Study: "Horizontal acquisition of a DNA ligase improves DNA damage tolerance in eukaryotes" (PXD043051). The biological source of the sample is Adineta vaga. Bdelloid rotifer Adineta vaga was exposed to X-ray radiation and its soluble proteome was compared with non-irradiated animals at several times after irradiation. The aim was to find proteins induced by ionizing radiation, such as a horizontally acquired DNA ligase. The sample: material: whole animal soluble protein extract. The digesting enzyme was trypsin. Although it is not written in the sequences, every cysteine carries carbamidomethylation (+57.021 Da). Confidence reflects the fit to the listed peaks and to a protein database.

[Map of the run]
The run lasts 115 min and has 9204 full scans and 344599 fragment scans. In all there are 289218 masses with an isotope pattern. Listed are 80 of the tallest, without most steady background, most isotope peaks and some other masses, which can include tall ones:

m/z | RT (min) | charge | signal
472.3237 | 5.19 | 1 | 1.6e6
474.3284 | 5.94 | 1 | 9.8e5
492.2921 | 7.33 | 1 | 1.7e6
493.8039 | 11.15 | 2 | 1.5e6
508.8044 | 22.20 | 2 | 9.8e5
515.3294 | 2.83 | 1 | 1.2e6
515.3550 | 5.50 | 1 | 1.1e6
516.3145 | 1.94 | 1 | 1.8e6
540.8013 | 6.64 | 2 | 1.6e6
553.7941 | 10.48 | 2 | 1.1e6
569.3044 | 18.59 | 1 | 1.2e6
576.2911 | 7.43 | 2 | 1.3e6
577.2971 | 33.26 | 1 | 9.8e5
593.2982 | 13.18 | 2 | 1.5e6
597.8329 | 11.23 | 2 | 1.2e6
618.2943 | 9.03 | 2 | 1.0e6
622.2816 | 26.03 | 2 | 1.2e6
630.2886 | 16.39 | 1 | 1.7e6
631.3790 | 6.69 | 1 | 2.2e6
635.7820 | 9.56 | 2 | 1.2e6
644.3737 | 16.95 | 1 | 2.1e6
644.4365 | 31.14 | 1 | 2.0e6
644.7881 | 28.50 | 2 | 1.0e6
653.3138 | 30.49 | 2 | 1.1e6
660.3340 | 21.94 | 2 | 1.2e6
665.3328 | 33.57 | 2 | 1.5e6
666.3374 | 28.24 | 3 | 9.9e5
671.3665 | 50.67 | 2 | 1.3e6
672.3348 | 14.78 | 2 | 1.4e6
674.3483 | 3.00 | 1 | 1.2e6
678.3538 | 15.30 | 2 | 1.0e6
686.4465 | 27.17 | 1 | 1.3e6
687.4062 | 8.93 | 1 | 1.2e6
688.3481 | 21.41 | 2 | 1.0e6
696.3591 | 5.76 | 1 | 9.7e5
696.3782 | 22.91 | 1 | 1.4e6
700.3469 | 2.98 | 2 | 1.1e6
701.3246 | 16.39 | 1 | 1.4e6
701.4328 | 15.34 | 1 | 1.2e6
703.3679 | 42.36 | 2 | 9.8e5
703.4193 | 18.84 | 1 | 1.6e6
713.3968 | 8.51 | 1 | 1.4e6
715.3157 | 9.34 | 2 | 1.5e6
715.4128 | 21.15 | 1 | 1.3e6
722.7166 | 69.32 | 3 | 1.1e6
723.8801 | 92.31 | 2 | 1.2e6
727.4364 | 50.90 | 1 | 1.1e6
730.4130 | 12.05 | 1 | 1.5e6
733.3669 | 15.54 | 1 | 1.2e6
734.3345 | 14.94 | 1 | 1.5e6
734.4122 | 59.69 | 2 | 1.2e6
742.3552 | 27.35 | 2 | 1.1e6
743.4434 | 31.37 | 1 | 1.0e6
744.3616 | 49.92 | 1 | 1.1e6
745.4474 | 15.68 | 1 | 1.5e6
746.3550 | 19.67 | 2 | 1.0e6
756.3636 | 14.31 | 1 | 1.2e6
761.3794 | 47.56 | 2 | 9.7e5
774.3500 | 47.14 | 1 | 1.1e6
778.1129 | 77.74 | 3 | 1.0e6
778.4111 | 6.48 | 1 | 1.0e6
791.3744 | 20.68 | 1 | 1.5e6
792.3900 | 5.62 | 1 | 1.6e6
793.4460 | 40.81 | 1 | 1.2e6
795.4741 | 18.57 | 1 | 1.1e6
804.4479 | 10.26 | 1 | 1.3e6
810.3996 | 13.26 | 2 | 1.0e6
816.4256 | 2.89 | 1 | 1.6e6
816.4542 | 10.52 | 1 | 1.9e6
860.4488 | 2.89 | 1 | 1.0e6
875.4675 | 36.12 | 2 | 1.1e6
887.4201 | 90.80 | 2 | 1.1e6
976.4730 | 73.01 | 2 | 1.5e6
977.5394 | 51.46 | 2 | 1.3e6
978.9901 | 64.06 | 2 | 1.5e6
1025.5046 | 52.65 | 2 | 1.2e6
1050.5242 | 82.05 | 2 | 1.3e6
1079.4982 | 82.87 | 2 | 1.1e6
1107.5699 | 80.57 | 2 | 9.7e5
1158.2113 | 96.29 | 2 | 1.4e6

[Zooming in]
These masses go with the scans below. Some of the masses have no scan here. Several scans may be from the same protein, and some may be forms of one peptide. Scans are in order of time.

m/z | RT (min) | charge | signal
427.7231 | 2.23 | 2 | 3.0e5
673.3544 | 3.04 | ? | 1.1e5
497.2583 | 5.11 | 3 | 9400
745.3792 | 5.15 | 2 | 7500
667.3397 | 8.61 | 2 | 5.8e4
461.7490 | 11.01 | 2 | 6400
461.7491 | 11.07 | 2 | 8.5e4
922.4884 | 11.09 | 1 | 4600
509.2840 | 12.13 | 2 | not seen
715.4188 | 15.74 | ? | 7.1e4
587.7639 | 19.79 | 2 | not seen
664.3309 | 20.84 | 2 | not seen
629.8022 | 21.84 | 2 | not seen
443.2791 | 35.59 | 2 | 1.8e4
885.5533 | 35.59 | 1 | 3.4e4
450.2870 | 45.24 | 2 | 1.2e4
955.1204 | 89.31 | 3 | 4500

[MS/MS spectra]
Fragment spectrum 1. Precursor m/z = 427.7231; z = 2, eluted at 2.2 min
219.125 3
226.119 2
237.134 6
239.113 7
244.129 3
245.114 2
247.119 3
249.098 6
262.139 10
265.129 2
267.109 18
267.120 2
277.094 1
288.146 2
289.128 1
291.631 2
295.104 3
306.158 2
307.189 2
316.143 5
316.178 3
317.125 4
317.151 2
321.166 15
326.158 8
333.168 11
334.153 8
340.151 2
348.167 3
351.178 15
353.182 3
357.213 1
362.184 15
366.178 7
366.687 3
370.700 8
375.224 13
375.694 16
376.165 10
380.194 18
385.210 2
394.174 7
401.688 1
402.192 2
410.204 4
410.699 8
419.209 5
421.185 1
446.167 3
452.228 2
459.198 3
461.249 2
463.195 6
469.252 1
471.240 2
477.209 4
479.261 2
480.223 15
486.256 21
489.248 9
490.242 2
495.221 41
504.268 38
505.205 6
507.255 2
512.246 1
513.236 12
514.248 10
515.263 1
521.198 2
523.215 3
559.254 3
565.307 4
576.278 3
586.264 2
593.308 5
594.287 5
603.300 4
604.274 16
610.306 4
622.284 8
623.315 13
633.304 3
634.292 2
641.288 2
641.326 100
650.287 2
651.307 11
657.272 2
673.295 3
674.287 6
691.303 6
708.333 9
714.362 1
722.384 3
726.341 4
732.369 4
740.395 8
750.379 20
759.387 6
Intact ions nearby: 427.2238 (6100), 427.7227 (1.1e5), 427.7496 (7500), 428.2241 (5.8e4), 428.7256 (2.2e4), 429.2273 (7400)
Putative IDs:
  NVHELDK [uncertain]
  NVHEIDK [uncertain]
From: a variant or close relative of Myosin heavy chain (EDS130_LOCUS17796, A0A814KYG7, Adineta ricciae)
What each peak is (first sequence): 237.134 VH internal | 239.113 HE-CO internal | 244.129 y2-H2O | 245.114 y2-NH3 | 249.098 HE-H2O internal | 262.139 y2 | 267.109 HE internal | 321.166 y5++ | 333.168 b3-H2O | 334.153 b3-NH3 | 348.167 VHE-H2O internal | 351.178 b3 | 357.213 y3-H2O | 362.184 y6-NH3++ | 366.178 VHE internal | 370.700 y6++ | 375.224 y3 | 380.194 HEL internal | 419.209 precursor-NH3++ | 452.228 a4 | 463.195 b4-NH3 | 479.261 VHEL internal | 480.223 b4 | 486.256 y4-H2O | 495.221 HELD internal | 504.268 y4 | 565.307 a5 | 576.278 b5-NH3 | 593.308 b5 | 623.315 y5-H2O | 641.326 y5 | 691.303 b6-NH3 | 708.333 b6 | 722.384 y6-H2O | 740.395 y6

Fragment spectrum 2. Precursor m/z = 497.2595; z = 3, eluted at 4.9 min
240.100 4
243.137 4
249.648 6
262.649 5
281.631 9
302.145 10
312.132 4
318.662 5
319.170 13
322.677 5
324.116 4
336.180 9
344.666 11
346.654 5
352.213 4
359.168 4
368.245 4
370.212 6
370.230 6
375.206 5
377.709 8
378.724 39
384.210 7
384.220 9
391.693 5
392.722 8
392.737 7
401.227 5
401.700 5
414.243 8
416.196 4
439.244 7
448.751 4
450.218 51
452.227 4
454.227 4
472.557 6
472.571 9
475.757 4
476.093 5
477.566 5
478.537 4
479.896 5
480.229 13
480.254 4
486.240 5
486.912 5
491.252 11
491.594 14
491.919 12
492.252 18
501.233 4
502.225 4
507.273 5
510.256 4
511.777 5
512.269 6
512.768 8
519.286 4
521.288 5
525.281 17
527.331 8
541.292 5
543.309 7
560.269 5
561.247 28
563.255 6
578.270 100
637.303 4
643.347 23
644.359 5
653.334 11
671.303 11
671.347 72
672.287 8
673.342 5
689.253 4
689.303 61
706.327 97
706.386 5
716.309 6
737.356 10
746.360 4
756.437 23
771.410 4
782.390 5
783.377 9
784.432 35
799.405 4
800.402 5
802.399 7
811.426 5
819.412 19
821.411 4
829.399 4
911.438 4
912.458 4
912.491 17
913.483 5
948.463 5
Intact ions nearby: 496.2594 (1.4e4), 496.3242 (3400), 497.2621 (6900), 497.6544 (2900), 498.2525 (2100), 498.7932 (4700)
Putative IDs:
  RKD(me)QEIQQMSGR [uncertain]
  R(me)KDQEIQQMSGR [outside chance]
  RK(me)DQEIQQMSGR [outside chance]
From: a variant or close relative of Myosin heavy chain (EDS130_LOCUS17796, A0A814KYG7, Adineta ricciae)
What each peak is (first sequence): 262.649 b4-H2O++ | 302.145 y3-NH3 | 319.170 y3 | 336.180 b5++ | 344.666 y6-H2O++ | 370.212 IQQ internal | 384.210 b6-NH3++ | 392.722 b6++ | 401.700 y7-NH3++ | 414.243 b3 | 450.218 y4 | 491.252 precursor-H2O+++ | 511.777 b8-H2O++ | 512.269 b8-NH3++ | 512.768 b8-NH3++ 13C | 525.281 b4-NH3 | 560.269 y5-H2O | 561.247 y5-NH3 | 578.270 y5 | 643.347 a5 | 653.334 b5-H2O | 671.347 b5 | 689.303 y6-NH3 | 706.327 y6 | 756.437 a6 | 784.432 b6 | 802.399 y7-NH3 | 819.412 y7 | 912.491 b7 | 948.463 y8

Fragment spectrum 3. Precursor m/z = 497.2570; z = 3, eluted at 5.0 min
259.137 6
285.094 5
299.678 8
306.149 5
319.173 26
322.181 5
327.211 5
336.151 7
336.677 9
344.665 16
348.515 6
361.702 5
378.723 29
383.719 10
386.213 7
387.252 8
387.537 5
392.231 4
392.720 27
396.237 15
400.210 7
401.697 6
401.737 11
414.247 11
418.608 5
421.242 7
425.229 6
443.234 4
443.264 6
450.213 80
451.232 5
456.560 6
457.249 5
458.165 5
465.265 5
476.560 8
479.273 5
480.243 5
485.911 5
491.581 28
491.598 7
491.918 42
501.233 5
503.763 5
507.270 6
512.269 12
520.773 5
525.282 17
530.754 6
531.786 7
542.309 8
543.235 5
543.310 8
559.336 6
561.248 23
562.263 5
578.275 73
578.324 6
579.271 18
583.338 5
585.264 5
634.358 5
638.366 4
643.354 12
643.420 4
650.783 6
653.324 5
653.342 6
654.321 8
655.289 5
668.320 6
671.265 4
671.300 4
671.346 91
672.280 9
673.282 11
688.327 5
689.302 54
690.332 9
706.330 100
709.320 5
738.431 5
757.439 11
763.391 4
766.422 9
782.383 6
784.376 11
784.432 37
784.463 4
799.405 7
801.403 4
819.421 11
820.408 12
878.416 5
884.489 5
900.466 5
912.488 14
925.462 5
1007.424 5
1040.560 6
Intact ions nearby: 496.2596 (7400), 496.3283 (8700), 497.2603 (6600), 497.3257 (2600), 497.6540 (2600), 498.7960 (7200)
Putative IDs:
  RKD(me)QEIQQMSGR [uncertain]
  R(me)KDQEIQQMSGR [outside chance]
  RK(me)DQEIQQMSGR [outside chance]
From: a variant or close relative of Myosin heavy chain (EDS130_LOCUS17796, A0A814KYG7, Adineta ricciae)
What each peak is (first sequence): 319.173 y3 | 344.665 y6-H2O++ | 383.719 b6-H2O++ | 392.720 b6++ | 396.237 b3-H2O | 401.697 y7-NH3++ | 414.247 b3 | 450.213 y4 | 491.581 precursor-NH3+++ | 491.918 precursor-NH3+++ 13C | 512.269 b8-NH3++ | 520.773 b8++ | 525.282 b4-NH3 | 542.309 b4 | 561.248 y5-NH3 | 578.275 y5 | 643.354 a5 | 653.342 b5-H2O | 654.321 b5-NH3 | 671.346 b5 | 688.327 y6-H2O | 689.302 y6-NH3 | 706.330 y6 | 766.422 b6-H2O | 784.432 b6 | 801.403 y7-H2O | 819.421 y7 | 912.488 b7 | 1040.560 b8

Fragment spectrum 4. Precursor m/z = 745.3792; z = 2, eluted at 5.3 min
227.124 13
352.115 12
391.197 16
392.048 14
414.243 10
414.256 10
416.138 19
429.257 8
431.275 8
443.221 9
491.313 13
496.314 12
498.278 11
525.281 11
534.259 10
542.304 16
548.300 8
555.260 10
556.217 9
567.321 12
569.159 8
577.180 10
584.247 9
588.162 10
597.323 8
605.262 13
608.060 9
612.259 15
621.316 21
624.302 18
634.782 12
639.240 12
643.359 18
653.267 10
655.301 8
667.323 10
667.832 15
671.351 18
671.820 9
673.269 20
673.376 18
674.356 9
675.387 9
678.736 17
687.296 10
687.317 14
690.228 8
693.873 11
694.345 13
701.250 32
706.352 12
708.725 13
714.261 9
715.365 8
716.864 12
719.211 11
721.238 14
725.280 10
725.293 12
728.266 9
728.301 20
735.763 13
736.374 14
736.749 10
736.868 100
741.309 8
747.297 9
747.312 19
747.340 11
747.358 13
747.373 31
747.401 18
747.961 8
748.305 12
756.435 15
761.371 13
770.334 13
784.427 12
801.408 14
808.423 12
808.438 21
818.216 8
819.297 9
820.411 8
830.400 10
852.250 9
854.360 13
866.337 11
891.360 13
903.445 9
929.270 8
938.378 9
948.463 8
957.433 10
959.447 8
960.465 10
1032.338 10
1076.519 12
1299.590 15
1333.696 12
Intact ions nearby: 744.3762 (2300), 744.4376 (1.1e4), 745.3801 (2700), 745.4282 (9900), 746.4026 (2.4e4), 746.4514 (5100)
Putative IDs: not identified

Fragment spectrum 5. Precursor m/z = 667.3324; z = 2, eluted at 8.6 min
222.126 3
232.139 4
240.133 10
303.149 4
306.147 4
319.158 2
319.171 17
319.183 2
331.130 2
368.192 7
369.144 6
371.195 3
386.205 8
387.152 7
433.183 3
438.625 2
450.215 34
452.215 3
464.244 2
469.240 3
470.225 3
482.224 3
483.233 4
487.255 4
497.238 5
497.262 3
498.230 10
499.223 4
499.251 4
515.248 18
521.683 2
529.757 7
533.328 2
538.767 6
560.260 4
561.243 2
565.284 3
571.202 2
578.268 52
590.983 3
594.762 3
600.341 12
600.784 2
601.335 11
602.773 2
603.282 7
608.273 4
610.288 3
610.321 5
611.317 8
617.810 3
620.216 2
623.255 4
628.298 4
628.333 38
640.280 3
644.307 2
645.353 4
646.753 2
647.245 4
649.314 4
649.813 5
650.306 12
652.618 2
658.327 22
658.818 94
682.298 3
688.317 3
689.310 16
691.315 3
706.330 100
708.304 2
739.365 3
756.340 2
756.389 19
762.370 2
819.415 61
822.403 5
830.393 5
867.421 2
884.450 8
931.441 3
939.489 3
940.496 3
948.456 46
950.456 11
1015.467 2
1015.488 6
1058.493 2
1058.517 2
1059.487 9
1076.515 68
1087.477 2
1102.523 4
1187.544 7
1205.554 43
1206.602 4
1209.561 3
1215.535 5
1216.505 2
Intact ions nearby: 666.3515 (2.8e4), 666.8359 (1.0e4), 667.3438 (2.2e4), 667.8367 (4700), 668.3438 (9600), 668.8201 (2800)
Putative IDs: unknown

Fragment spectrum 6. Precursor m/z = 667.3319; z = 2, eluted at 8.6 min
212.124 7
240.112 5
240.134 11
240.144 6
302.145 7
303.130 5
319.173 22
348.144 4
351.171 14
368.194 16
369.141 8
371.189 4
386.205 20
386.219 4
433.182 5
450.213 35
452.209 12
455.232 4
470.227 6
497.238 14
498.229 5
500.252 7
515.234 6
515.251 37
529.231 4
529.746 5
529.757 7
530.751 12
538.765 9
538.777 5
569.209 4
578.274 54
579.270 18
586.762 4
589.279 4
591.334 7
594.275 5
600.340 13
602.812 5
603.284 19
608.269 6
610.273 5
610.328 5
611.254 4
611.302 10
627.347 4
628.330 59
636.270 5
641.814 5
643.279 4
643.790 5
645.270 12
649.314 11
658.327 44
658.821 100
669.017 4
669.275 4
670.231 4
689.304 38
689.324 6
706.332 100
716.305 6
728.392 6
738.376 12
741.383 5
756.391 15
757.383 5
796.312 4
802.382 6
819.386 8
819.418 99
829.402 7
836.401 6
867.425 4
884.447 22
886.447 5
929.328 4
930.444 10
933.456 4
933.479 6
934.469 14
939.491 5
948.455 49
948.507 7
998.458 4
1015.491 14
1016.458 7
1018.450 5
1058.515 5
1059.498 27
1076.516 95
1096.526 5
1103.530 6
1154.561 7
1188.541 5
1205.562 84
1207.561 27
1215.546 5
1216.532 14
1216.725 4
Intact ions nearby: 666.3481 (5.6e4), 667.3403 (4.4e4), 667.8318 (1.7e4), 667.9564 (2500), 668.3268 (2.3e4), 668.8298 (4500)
Putative IDs: no confident match

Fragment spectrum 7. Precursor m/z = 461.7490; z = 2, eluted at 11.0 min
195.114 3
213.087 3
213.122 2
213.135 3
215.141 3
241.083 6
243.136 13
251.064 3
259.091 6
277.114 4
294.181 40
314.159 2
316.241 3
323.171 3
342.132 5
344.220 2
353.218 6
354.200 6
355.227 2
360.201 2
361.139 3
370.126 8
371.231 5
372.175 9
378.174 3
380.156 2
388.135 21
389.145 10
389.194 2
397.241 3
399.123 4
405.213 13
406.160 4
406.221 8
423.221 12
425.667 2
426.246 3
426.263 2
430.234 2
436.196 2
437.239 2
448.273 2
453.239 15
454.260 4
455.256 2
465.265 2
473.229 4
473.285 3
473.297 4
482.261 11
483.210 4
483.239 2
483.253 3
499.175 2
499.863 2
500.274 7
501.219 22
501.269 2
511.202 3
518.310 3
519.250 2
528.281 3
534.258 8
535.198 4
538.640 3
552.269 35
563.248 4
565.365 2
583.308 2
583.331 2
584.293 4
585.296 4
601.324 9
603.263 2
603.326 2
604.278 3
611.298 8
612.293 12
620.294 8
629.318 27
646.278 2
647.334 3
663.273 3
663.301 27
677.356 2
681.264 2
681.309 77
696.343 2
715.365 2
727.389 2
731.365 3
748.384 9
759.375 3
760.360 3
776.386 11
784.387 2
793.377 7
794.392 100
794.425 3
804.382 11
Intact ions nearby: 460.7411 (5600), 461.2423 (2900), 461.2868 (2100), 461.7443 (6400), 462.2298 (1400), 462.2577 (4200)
Putative IDs:
  KLEEEFK [probable]
  KIEEEFK [outside chance]
From: a variant or close relative of Myosin heavy chain (EDS130_LOCUS17796, A0A814KYG7, Adineta ricciae)
What each peak is (first sequence): 215.141 LE-CO internal | 243.136 LE internal | 294.181 y2 | 353.218 b3-H2O | 354.200 b3-NH3 | 370.126 EEE-H2O internal | 371.231 b3 | 372.175 LEE internal | 388.135 EEE internal | 389.194 y6-NH3++ | 405.213 y3-H2O | 406.160 EEF internal | 423.221 y3 | 453.239 precursor-NH3++ | 482.261 b4-H2O | 483.239 b4-NH3 | 500.274 b4 | 501.219 LEEE internal | 534.258 y4-H2O | 552.269 y4 | 601.324 a5 | 611.298 b5-H2O | 612.293 b5-NH3 | 629.318 b5 | 663.301 y5-H2O | 681.309 y5 | 776.386 b6 | 794.392 y6

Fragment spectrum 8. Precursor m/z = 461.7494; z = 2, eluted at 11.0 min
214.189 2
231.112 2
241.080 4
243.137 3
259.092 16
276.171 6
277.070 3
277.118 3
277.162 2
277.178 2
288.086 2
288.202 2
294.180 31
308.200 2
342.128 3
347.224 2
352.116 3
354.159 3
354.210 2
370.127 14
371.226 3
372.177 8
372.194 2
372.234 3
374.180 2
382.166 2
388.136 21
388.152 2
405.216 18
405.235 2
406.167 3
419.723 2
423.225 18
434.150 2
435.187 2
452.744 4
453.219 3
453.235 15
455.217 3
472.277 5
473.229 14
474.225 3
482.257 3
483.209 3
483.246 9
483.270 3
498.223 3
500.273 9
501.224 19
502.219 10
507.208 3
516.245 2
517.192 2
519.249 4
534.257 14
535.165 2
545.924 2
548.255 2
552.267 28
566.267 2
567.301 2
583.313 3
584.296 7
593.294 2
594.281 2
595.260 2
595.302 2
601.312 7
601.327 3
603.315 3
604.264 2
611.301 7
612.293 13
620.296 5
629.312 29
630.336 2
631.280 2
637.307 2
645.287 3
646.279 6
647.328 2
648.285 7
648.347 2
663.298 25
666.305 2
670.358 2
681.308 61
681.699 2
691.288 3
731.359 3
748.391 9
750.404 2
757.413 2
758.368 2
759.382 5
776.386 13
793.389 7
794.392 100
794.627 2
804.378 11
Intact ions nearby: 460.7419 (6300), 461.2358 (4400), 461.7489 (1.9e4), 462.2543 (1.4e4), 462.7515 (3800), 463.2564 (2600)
Same precursor as scan 7 and at about the same time. The peaks in common include that scan's b4, b5, b6, y2, y3, y4, y5 and y6.
Putative IDs:
  KLEEEFK [probable]
  KIEEEFK [outside chance]
From: a variant or close relative of Myosin heavy chain (EDS130_LOCUS17796, A0A814KYG7, Adineta ricciae)
What each peak is (first sequence): 214.189 a2 | 241.080 EE-H2O internal | 259.092 EE internal | 276.171 y2-H2O | 277.118 EF internal | 294.180 y2 | 370.127 EEE-H2O internal | 371.226 b3 | 372.177 LEE internal | 388.136 EEE internal | 405.216 y3-H2O | 423.225 y3 | 452.744 precursor-H2O++ | 453.235 precursor-NH3++ | 472.277 a4 | 482.257 b4-H2O | 483.246 b4-NH3 | 500.273 b4 | 534.257 y4-H2O | 552.267 y4 | 611.301 b5-H2O | 612.293 b5-NH3 | 629.312 b5 | 663.298 y5-H2O | 681.308 y5 | 748.391 a6 | 758.368 b6-H2O | 776.386 b6 | 794.392 y6

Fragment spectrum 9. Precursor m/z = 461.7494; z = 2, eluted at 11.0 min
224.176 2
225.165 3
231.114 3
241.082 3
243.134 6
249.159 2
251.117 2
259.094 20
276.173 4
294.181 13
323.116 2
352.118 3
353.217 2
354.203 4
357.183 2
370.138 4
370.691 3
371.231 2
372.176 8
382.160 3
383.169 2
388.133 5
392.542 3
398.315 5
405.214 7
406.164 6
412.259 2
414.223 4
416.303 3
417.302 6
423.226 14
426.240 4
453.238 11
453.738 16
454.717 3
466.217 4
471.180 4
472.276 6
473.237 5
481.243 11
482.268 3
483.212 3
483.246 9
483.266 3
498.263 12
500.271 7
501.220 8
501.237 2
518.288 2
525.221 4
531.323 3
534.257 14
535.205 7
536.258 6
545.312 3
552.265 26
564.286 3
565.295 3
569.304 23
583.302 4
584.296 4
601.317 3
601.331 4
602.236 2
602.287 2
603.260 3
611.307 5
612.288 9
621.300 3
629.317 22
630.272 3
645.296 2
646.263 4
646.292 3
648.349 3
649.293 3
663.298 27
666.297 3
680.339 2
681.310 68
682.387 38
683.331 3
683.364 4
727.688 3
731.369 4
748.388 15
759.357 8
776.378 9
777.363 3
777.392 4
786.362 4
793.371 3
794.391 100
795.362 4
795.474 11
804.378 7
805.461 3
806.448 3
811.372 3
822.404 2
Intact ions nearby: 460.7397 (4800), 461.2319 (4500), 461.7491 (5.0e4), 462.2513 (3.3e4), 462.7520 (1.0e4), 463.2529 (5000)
The same precursor as scan 8 and at about the same time. Recurring here: scan 8's b4, b5, b6, y2, y3, y4, y5 and y6.
Putative IDs:
  KLEEEFK [probable]
  KIEEEFK [outside chance]
From: a variant or close relative of Myosin heavy chain (EDS130_LOCUS17796, A0A814KYG7, Adineta ricciae)
What each peak is (first sequence): 224.176 b2-H2O | 241.082 EE-H2O internal | 243.134 LE internal | 259.094 EE internal | 276.173 y2-H2O | 294.181 y2 | 353.217 b3-H2O | 354.203 b3-NH3 | 371.231 b3 | 372.176 LEE internal | 388.133 EEE internal | 405.214 y3-H2O | 423.226 y3 | 453.238 precursor-NH3++ | 472.276 a4 | 482.268 b4-H2O | 483.246 b4-NH3 | 500.271 b4 | 501.220 LEEE internal | 534.257 y4-H2O | 535.205 EEEF internal | 552.265 y4 | 601.317 a5 | 611.307 b5-H2O | 612.288 b5-NH3 | 629.317 b5 | 663.298 y5-H2O | 681.310 y5 | 748.388 a6 | 759.357 b6-NH3 | 776.378 b6 | 777.363 y6-NH3 | 794.391 y6

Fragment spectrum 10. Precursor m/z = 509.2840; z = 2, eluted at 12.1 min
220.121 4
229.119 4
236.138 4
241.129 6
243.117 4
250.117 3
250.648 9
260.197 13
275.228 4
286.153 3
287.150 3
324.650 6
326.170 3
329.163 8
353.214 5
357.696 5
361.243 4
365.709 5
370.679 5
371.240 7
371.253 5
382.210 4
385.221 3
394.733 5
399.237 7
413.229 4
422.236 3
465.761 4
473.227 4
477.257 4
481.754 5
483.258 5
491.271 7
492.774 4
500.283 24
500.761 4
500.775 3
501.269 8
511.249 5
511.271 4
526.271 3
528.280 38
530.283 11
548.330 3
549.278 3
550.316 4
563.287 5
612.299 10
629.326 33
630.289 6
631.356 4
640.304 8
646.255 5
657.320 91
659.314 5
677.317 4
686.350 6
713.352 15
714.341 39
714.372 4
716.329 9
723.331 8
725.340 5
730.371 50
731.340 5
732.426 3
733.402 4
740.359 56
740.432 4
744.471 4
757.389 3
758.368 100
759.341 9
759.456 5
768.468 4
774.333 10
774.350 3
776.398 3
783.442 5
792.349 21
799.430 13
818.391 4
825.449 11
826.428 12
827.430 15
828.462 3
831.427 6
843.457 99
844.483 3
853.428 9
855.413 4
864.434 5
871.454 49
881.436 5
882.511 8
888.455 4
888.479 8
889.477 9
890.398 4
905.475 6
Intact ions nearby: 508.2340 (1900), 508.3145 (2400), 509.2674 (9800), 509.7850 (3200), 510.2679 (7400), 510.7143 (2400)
Putative IDs:
  RELEETLK [favoured]
From: a variant or close relative of Myosin heavy chain (EDS130_LOCUS17796, A0A814KYG7, Adineta ricciae), if the peptide is right
What each peak is: 260.197 y2 | 286.153 b2 | 329.163 b5++ | 361.243 y3 | 370.679 b6-H2O++ | 371.240 a3 | 382.210 b3-NH3 | 399.237 b3 | 473.227 LEET internal | 500.283 precursor-H2O++ | 500.775 precursor-NH3++ | 511.249 b4-NH3 | 528.280 b4 | 629.326 a5 | 640.304 b5-NH3 | 657.320 b5 | 730.371 a6 | 732.426 y6 | 740.359 b6-H2O | 758.368 b6 | 843.457 y7-H2O | 853.428 b7-H2O | 871.454 b7

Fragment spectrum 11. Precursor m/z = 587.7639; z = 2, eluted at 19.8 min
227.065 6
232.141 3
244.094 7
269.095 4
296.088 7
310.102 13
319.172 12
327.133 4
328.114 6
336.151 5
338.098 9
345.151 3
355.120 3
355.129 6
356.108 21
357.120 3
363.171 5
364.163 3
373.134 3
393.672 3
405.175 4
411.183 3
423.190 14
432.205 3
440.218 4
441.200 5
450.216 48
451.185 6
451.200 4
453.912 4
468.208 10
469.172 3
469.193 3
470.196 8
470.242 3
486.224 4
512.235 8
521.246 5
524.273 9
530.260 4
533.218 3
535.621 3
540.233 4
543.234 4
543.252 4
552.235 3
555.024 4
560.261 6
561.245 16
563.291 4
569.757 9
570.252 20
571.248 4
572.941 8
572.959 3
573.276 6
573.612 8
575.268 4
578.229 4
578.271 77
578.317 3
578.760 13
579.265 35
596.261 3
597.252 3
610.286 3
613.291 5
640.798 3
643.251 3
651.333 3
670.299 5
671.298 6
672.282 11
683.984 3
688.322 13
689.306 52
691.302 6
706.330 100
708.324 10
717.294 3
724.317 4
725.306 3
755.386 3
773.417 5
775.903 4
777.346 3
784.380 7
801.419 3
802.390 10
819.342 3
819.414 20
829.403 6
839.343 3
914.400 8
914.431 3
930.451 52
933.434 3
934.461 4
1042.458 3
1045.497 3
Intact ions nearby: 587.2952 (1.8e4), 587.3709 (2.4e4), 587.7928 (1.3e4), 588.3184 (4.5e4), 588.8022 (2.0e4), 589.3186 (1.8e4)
Putative IDs:
  DQ(-nh3)EIQQMSGR [uncertain]
From: a variant or close relative of Myosin heavy chain (EDS130_LOCUS17796, A0A814KYG7, Adineta ricciae), if the peptide is right
What each peak is: 227.065 b2 | 232.141 y2 | 319.172 y3 | 328.114 a3 | 338.098 b3-H2O | 345.151 y6-NH3++ | 356.108 b3 | 432.205 y4-H2O | 441.200 a4 | 450.216 y4 | 451.185 b4-H2O | 469.193 b4 | 521.246 y9-H2O++ | 560.261 y5-H2O | 561.245 y5-NH3 | 578.271 y5 | 578.760 precursor-H2O++ | 597.252 b5 | 688.322 y6-H2O | 689.306 y6-NH3 | 706.330 y6 | 725.306 b6 | 802.390 y7-NH3 | 819.414 y7 | 930.451 y8-H2O | 1042.458 y9-NH3

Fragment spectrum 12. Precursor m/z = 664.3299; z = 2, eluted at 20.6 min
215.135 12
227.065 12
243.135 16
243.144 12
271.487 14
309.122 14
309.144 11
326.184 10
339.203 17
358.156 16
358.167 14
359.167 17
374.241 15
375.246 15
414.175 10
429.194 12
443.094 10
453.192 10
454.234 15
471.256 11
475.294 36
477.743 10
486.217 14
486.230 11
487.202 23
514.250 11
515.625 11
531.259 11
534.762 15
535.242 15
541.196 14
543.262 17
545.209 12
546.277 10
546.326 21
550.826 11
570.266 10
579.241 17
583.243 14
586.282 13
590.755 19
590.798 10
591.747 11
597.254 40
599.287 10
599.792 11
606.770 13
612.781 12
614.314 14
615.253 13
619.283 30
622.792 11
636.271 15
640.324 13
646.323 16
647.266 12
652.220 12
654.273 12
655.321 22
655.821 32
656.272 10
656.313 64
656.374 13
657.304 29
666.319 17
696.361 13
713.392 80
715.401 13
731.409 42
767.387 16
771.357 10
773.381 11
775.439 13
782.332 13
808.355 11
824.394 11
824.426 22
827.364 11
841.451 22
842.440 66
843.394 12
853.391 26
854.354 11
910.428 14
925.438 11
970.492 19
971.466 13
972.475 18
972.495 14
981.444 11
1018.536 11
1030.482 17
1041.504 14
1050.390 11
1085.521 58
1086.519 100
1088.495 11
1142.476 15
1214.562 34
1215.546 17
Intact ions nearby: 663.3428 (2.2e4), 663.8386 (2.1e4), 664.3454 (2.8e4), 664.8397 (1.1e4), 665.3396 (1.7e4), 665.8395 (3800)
Putative IDs:
  LEDE(-h2o)QGQATGLGK [outside chance]
  LEDEQGQAT(-h2o)GLGK [outside chance]
From: a variant or close relative of Myosin heavy chain (EDS130_LOCUS17796, A0A814KYG7, Adineta ricciae), if the peptide is right
What each peak is (first sequence): 215.135 a2 | 243.135 b2 | 358.156 b3 | 374.241 y4 | 475.294 y5 | 534.762 y11-NH3++ | 543.262 y11++ | 546.326 y6 | 579.241 b5-H2O | 597.254 b5 | 636.271 b6-H2O | 654.273 b6 | 655.321 precursor-H2O++ | 655.821 precursor-NH3++ | 656.374 y7-H2O | 713.392 y8-H2O | 731.409 y8 | 782.332 b7 | 841.451 y9-H2O | 842.440 y9-NH3 | 970.492 y10 | 1085.521 y11 | 1214.562 y12

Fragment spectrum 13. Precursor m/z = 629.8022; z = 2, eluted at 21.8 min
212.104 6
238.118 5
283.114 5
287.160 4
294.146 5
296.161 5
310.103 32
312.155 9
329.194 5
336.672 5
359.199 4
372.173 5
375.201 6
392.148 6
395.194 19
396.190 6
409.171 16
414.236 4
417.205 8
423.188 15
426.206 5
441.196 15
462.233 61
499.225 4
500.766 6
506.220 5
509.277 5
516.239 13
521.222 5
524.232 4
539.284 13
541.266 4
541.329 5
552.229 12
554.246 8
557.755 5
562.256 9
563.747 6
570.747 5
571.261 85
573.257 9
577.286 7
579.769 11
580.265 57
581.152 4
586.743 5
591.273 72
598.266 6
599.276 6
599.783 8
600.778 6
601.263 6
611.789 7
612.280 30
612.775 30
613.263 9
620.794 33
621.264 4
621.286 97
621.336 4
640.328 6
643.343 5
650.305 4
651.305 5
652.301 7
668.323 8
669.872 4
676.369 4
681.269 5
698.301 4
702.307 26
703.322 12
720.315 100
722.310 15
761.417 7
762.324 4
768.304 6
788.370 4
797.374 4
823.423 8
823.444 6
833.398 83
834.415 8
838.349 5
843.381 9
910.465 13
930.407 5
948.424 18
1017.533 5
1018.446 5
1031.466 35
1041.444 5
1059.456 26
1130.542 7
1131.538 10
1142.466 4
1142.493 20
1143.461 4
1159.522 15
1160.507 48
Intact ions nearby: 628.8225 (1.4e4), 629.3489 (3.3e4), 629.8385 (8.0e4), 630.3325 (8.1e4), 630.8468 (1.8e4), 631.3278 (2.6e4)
Putative IDs:
  VQT(-h2o)DLEESAER [probable]
From: a variant or close relative of Myosin heavy chain (EDS130_LOCUS17796, A0A814KYG7, Adineta ricciae)
What each peak is: 212.104 QT(-h2o) internal | 294.146 b3-NH3 | 312.155 T(-h2o)DL internal | 375.201 y3 | 409.171 b4-NH3 | 417.205 y7++ | 426.206 b4 | 441.196 T(-h2o)DLE internal | 462.233 y4 | 516.239 y9++ | 539.284 b5 | 571.261 y10-H2O++ | 573.257 y5-H2O | 580.265 y10++ | 591.273 y5 | 620.794 precursor-H2O++ | 621.286 precursor-NH3++ | 640.328 a6 | 650.305 b6-H2O | 651.305 b6-NH3 | 668.323 b6 | 702.307 y6-H2O | 720.315 y6 | 797.374 b7 | 833.398 y7 | 930.407 y8-H2O | 948.424 y8 | 1031.466 y9 | 1142.493 y10-NH3 | 1159.522 y10

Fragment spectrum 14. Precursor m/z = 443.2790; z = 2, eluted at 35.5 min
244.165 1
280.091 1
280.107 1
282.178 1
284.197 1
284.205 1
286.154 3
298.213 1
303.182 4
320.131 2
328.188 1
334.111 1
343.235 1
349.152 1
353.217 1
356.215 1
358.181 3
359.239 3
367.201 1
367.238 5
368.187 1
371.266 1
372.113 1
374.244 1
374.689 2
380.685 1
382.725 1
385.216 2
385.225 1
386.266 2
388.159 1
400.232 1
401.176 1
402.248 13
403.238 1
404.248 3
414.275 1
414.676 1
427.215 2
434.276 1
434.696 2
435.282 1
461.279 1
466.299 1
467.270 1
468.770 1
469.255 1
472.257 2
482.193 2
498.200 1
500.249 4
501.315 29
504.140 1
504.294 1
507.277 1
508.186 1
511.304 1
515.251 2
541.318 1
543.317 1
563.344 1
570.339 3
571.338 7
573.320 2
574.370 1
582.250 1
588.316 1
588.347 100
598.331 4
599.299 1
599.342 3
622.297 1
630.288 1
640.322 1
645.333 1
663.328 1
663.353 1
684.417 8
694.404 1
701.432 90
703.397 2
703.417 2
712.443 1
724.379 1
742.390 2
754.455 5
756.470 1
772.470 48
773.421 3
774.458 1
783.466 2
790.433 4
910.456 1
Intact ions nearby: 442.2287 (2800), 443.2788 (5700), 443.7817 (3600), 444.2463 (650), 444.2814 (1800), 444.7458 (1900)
Putative IDs:
  LALSVVQR [probable]
From: a variant or close relative of Myosin heavy chain (EDS130_LOCUS17796, A0A814KYG7, Adineta ricciae)
What each peak is: 286.154 y2-NH3 | 298.213 b3 | 303.182 y2 | 367.238 b4-H2O | 402.248 y3 | 434.276 precursor-H2O++ | 466.299 b5-H2O | 501.315 y4 | 570.339 y5-H2O | 588.347 y5 | 701.432 y6 | 754.455 y7-H2O | 772.470 y7

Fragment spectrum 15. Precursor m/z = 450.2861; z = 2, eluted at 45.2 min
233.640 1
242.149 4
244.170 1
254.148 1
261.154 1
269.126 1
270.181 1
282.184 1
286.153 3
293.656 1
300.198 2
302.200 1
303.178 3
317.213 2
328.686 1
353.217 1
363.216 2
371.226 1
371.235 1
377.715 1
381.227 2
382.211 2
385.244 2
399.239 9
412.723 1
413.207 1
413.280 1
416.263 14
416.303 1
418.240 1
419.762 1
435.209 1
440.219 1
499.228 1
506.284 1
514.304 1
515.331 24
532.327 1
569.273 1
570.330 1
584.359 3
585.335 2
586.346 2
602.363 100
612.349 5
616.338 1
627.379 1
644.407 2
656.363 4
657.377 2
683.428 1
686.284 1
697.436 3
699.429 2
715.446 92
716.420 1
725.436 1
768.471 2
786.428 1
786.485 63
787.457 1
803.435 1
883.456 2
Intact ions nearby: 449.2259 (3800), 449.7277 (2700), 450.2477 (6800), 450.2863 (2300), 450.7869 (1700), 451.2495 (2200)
Putative IDs:
  LALSVLQR [uncertain]
  IALSVLQR [uncertain]
From: a variant or close relative of Myosin heavy chain (EDS130_LOCUS17796, A0A814KYG7, Adineta ricciae)
What each peak is (first sequence): 242.149 LQ internal | 286.153 y2-NH3 | 303.178 y2 | 385.244 b4 | 399.239 y3-NH3 | 413.280 LSVL internal | 416.263 y3 | 515.331 y4 | 585.335 y5-NH3 | 602.363 y5 | 697.436 y6-H2O | 715.446 y6 | 768.471 y7-H2O | 786.485 y7

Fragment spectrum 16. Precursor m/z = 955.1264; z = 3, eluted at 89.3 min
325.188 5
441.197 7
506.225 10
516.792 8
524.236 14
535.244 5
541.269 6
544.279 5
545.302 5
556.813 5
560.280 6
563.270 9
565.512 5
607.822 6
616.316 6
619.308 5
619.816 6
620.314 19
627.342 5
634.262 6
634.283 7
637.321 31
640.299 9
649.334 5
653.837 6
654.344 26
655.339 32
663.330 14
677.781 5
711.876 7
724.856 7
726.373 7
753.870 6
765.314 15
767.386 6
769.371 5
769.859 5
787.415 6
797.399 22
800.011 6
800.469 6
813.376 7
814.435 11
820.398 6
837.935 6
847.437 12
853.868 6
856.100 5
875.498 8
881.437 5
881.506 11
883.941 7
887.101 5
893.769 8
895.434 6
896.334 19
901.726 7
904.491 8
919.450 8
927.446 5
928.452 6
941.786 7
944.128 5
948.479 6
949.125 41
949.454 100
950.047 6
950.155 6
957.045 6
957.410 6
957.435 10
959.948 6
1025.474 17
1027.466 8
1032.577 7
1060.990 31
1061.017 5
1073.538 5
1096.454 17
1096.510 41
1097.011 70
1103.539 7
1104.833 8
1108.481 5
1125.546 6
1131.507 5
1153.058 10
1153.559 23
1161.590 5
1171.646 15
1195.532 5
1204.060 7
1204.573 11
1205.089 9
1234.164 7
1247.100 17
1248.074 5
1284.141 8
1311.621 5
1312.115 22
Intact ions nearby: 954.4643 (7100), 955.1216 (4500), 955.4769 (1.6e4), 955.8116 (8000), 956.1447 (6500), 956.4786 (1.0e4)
Putative IDs:
  QLESTIAAM(ox)QADLDEAVGELKNSEER [probable]
From: a variant or close relative of Myosin heavy chain (EDS130_LOCUS17796, A0A814KYG7, Adineta ricciae)
What each peak is: 441.197 b4-NH3 | 541.269 b5-H2O | 616.316 y11++ | 634.283 y5 | 654.344 b6-H2O | 655.339 b6-NH3 | 726.373 b7-NH3 | 814.435 b8 | 949.125 precursor-H2O+++ | 949.454 precursor-NH3+++ | 1025.474 y18++ | 1060.990 y19++ | 1096.510 y20++ | 1097.011 y20++ 13C | 1153.058 y21++ | 1153.559 y21++ 13C | 1247.100 y23++ | 1311.621 y24++

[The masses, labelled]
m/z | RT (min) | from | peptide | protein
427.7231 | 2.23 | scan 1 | NVHELDK (I or L uncertain) | a variant or close relative of Myosin heavy chain (A0A814KYG7)
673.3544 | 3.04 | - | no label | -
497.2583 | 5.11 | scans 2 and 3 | RKD(me)QEIQQMSGR (site uncertain) | a variant or close relative of Myosin heavy chain (A0A814KYG7)
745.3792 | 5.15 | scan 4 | no label | -
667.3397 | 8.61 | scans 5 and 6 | no label | -
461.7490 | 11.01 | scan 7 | KLEEEFK | a variant or close relative of Myosin heavy chain (A0A814KYG7)
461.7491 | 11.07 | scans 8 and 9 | KLEEEFK | a variant or close relative of Myosin heavy chain (A0A814KYG7)
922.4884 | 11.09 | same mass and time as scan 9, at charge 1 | KLEEEFK | a variant or close relative of Myosin heavy chain (A0A814KYG7)
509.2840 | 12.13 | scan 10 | RELEETLK (uncertain) | a variant or close relative of Myosin heavy chain (A0A814KYG7), if the peptide is right
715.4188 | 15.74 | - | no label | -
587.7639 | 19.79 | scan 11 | DQ(-nh3)EIQQMSGR (uncertain) | a variant or close relative of Myosin heavy chain (A0A814KYG7), if the peptide is right
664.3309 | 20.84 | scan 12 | LEDE(-h2o)QGQATGLGK (only a guess) | a variant or close relative of Myosin heavy chain (A0A814KYG7), if the peptide is right
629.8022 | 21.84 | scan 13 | VQT(-h2o)DLEESAER | a variant or close relative of Myosin heavy chain (A0A814KYG7)
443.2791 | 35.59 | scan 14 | LALSVVQR | a variant or close relative of Myosin heavy chain (A0A814KYG7)
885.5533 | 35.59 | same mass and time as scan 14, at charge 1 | LALSVVQR | a variant or close relative of Myosin heavy chain (A0A814KYG7)
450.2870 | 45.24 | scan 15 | LALSVLQR (I or L uncertain) | a variant or close relative of Myosin heavy chain (A0A814KYG7)
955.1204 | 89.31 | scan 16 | QLESTIAAM(ox)QADLDEAVGELKNSEER | a variant or close relative of Myosin heavy chain (A0A814KYG7)

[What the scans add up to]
- Scans 1, 2, 3, 7, 8, 9, 13, 14, 15 and 16: 7 peptides of Myosin heavy chain (EDS130_LOCUS17796, A0A814KYG7, Adineta ricciae) or of its close relatives. Scans 10, 11 and 12 may belong here too.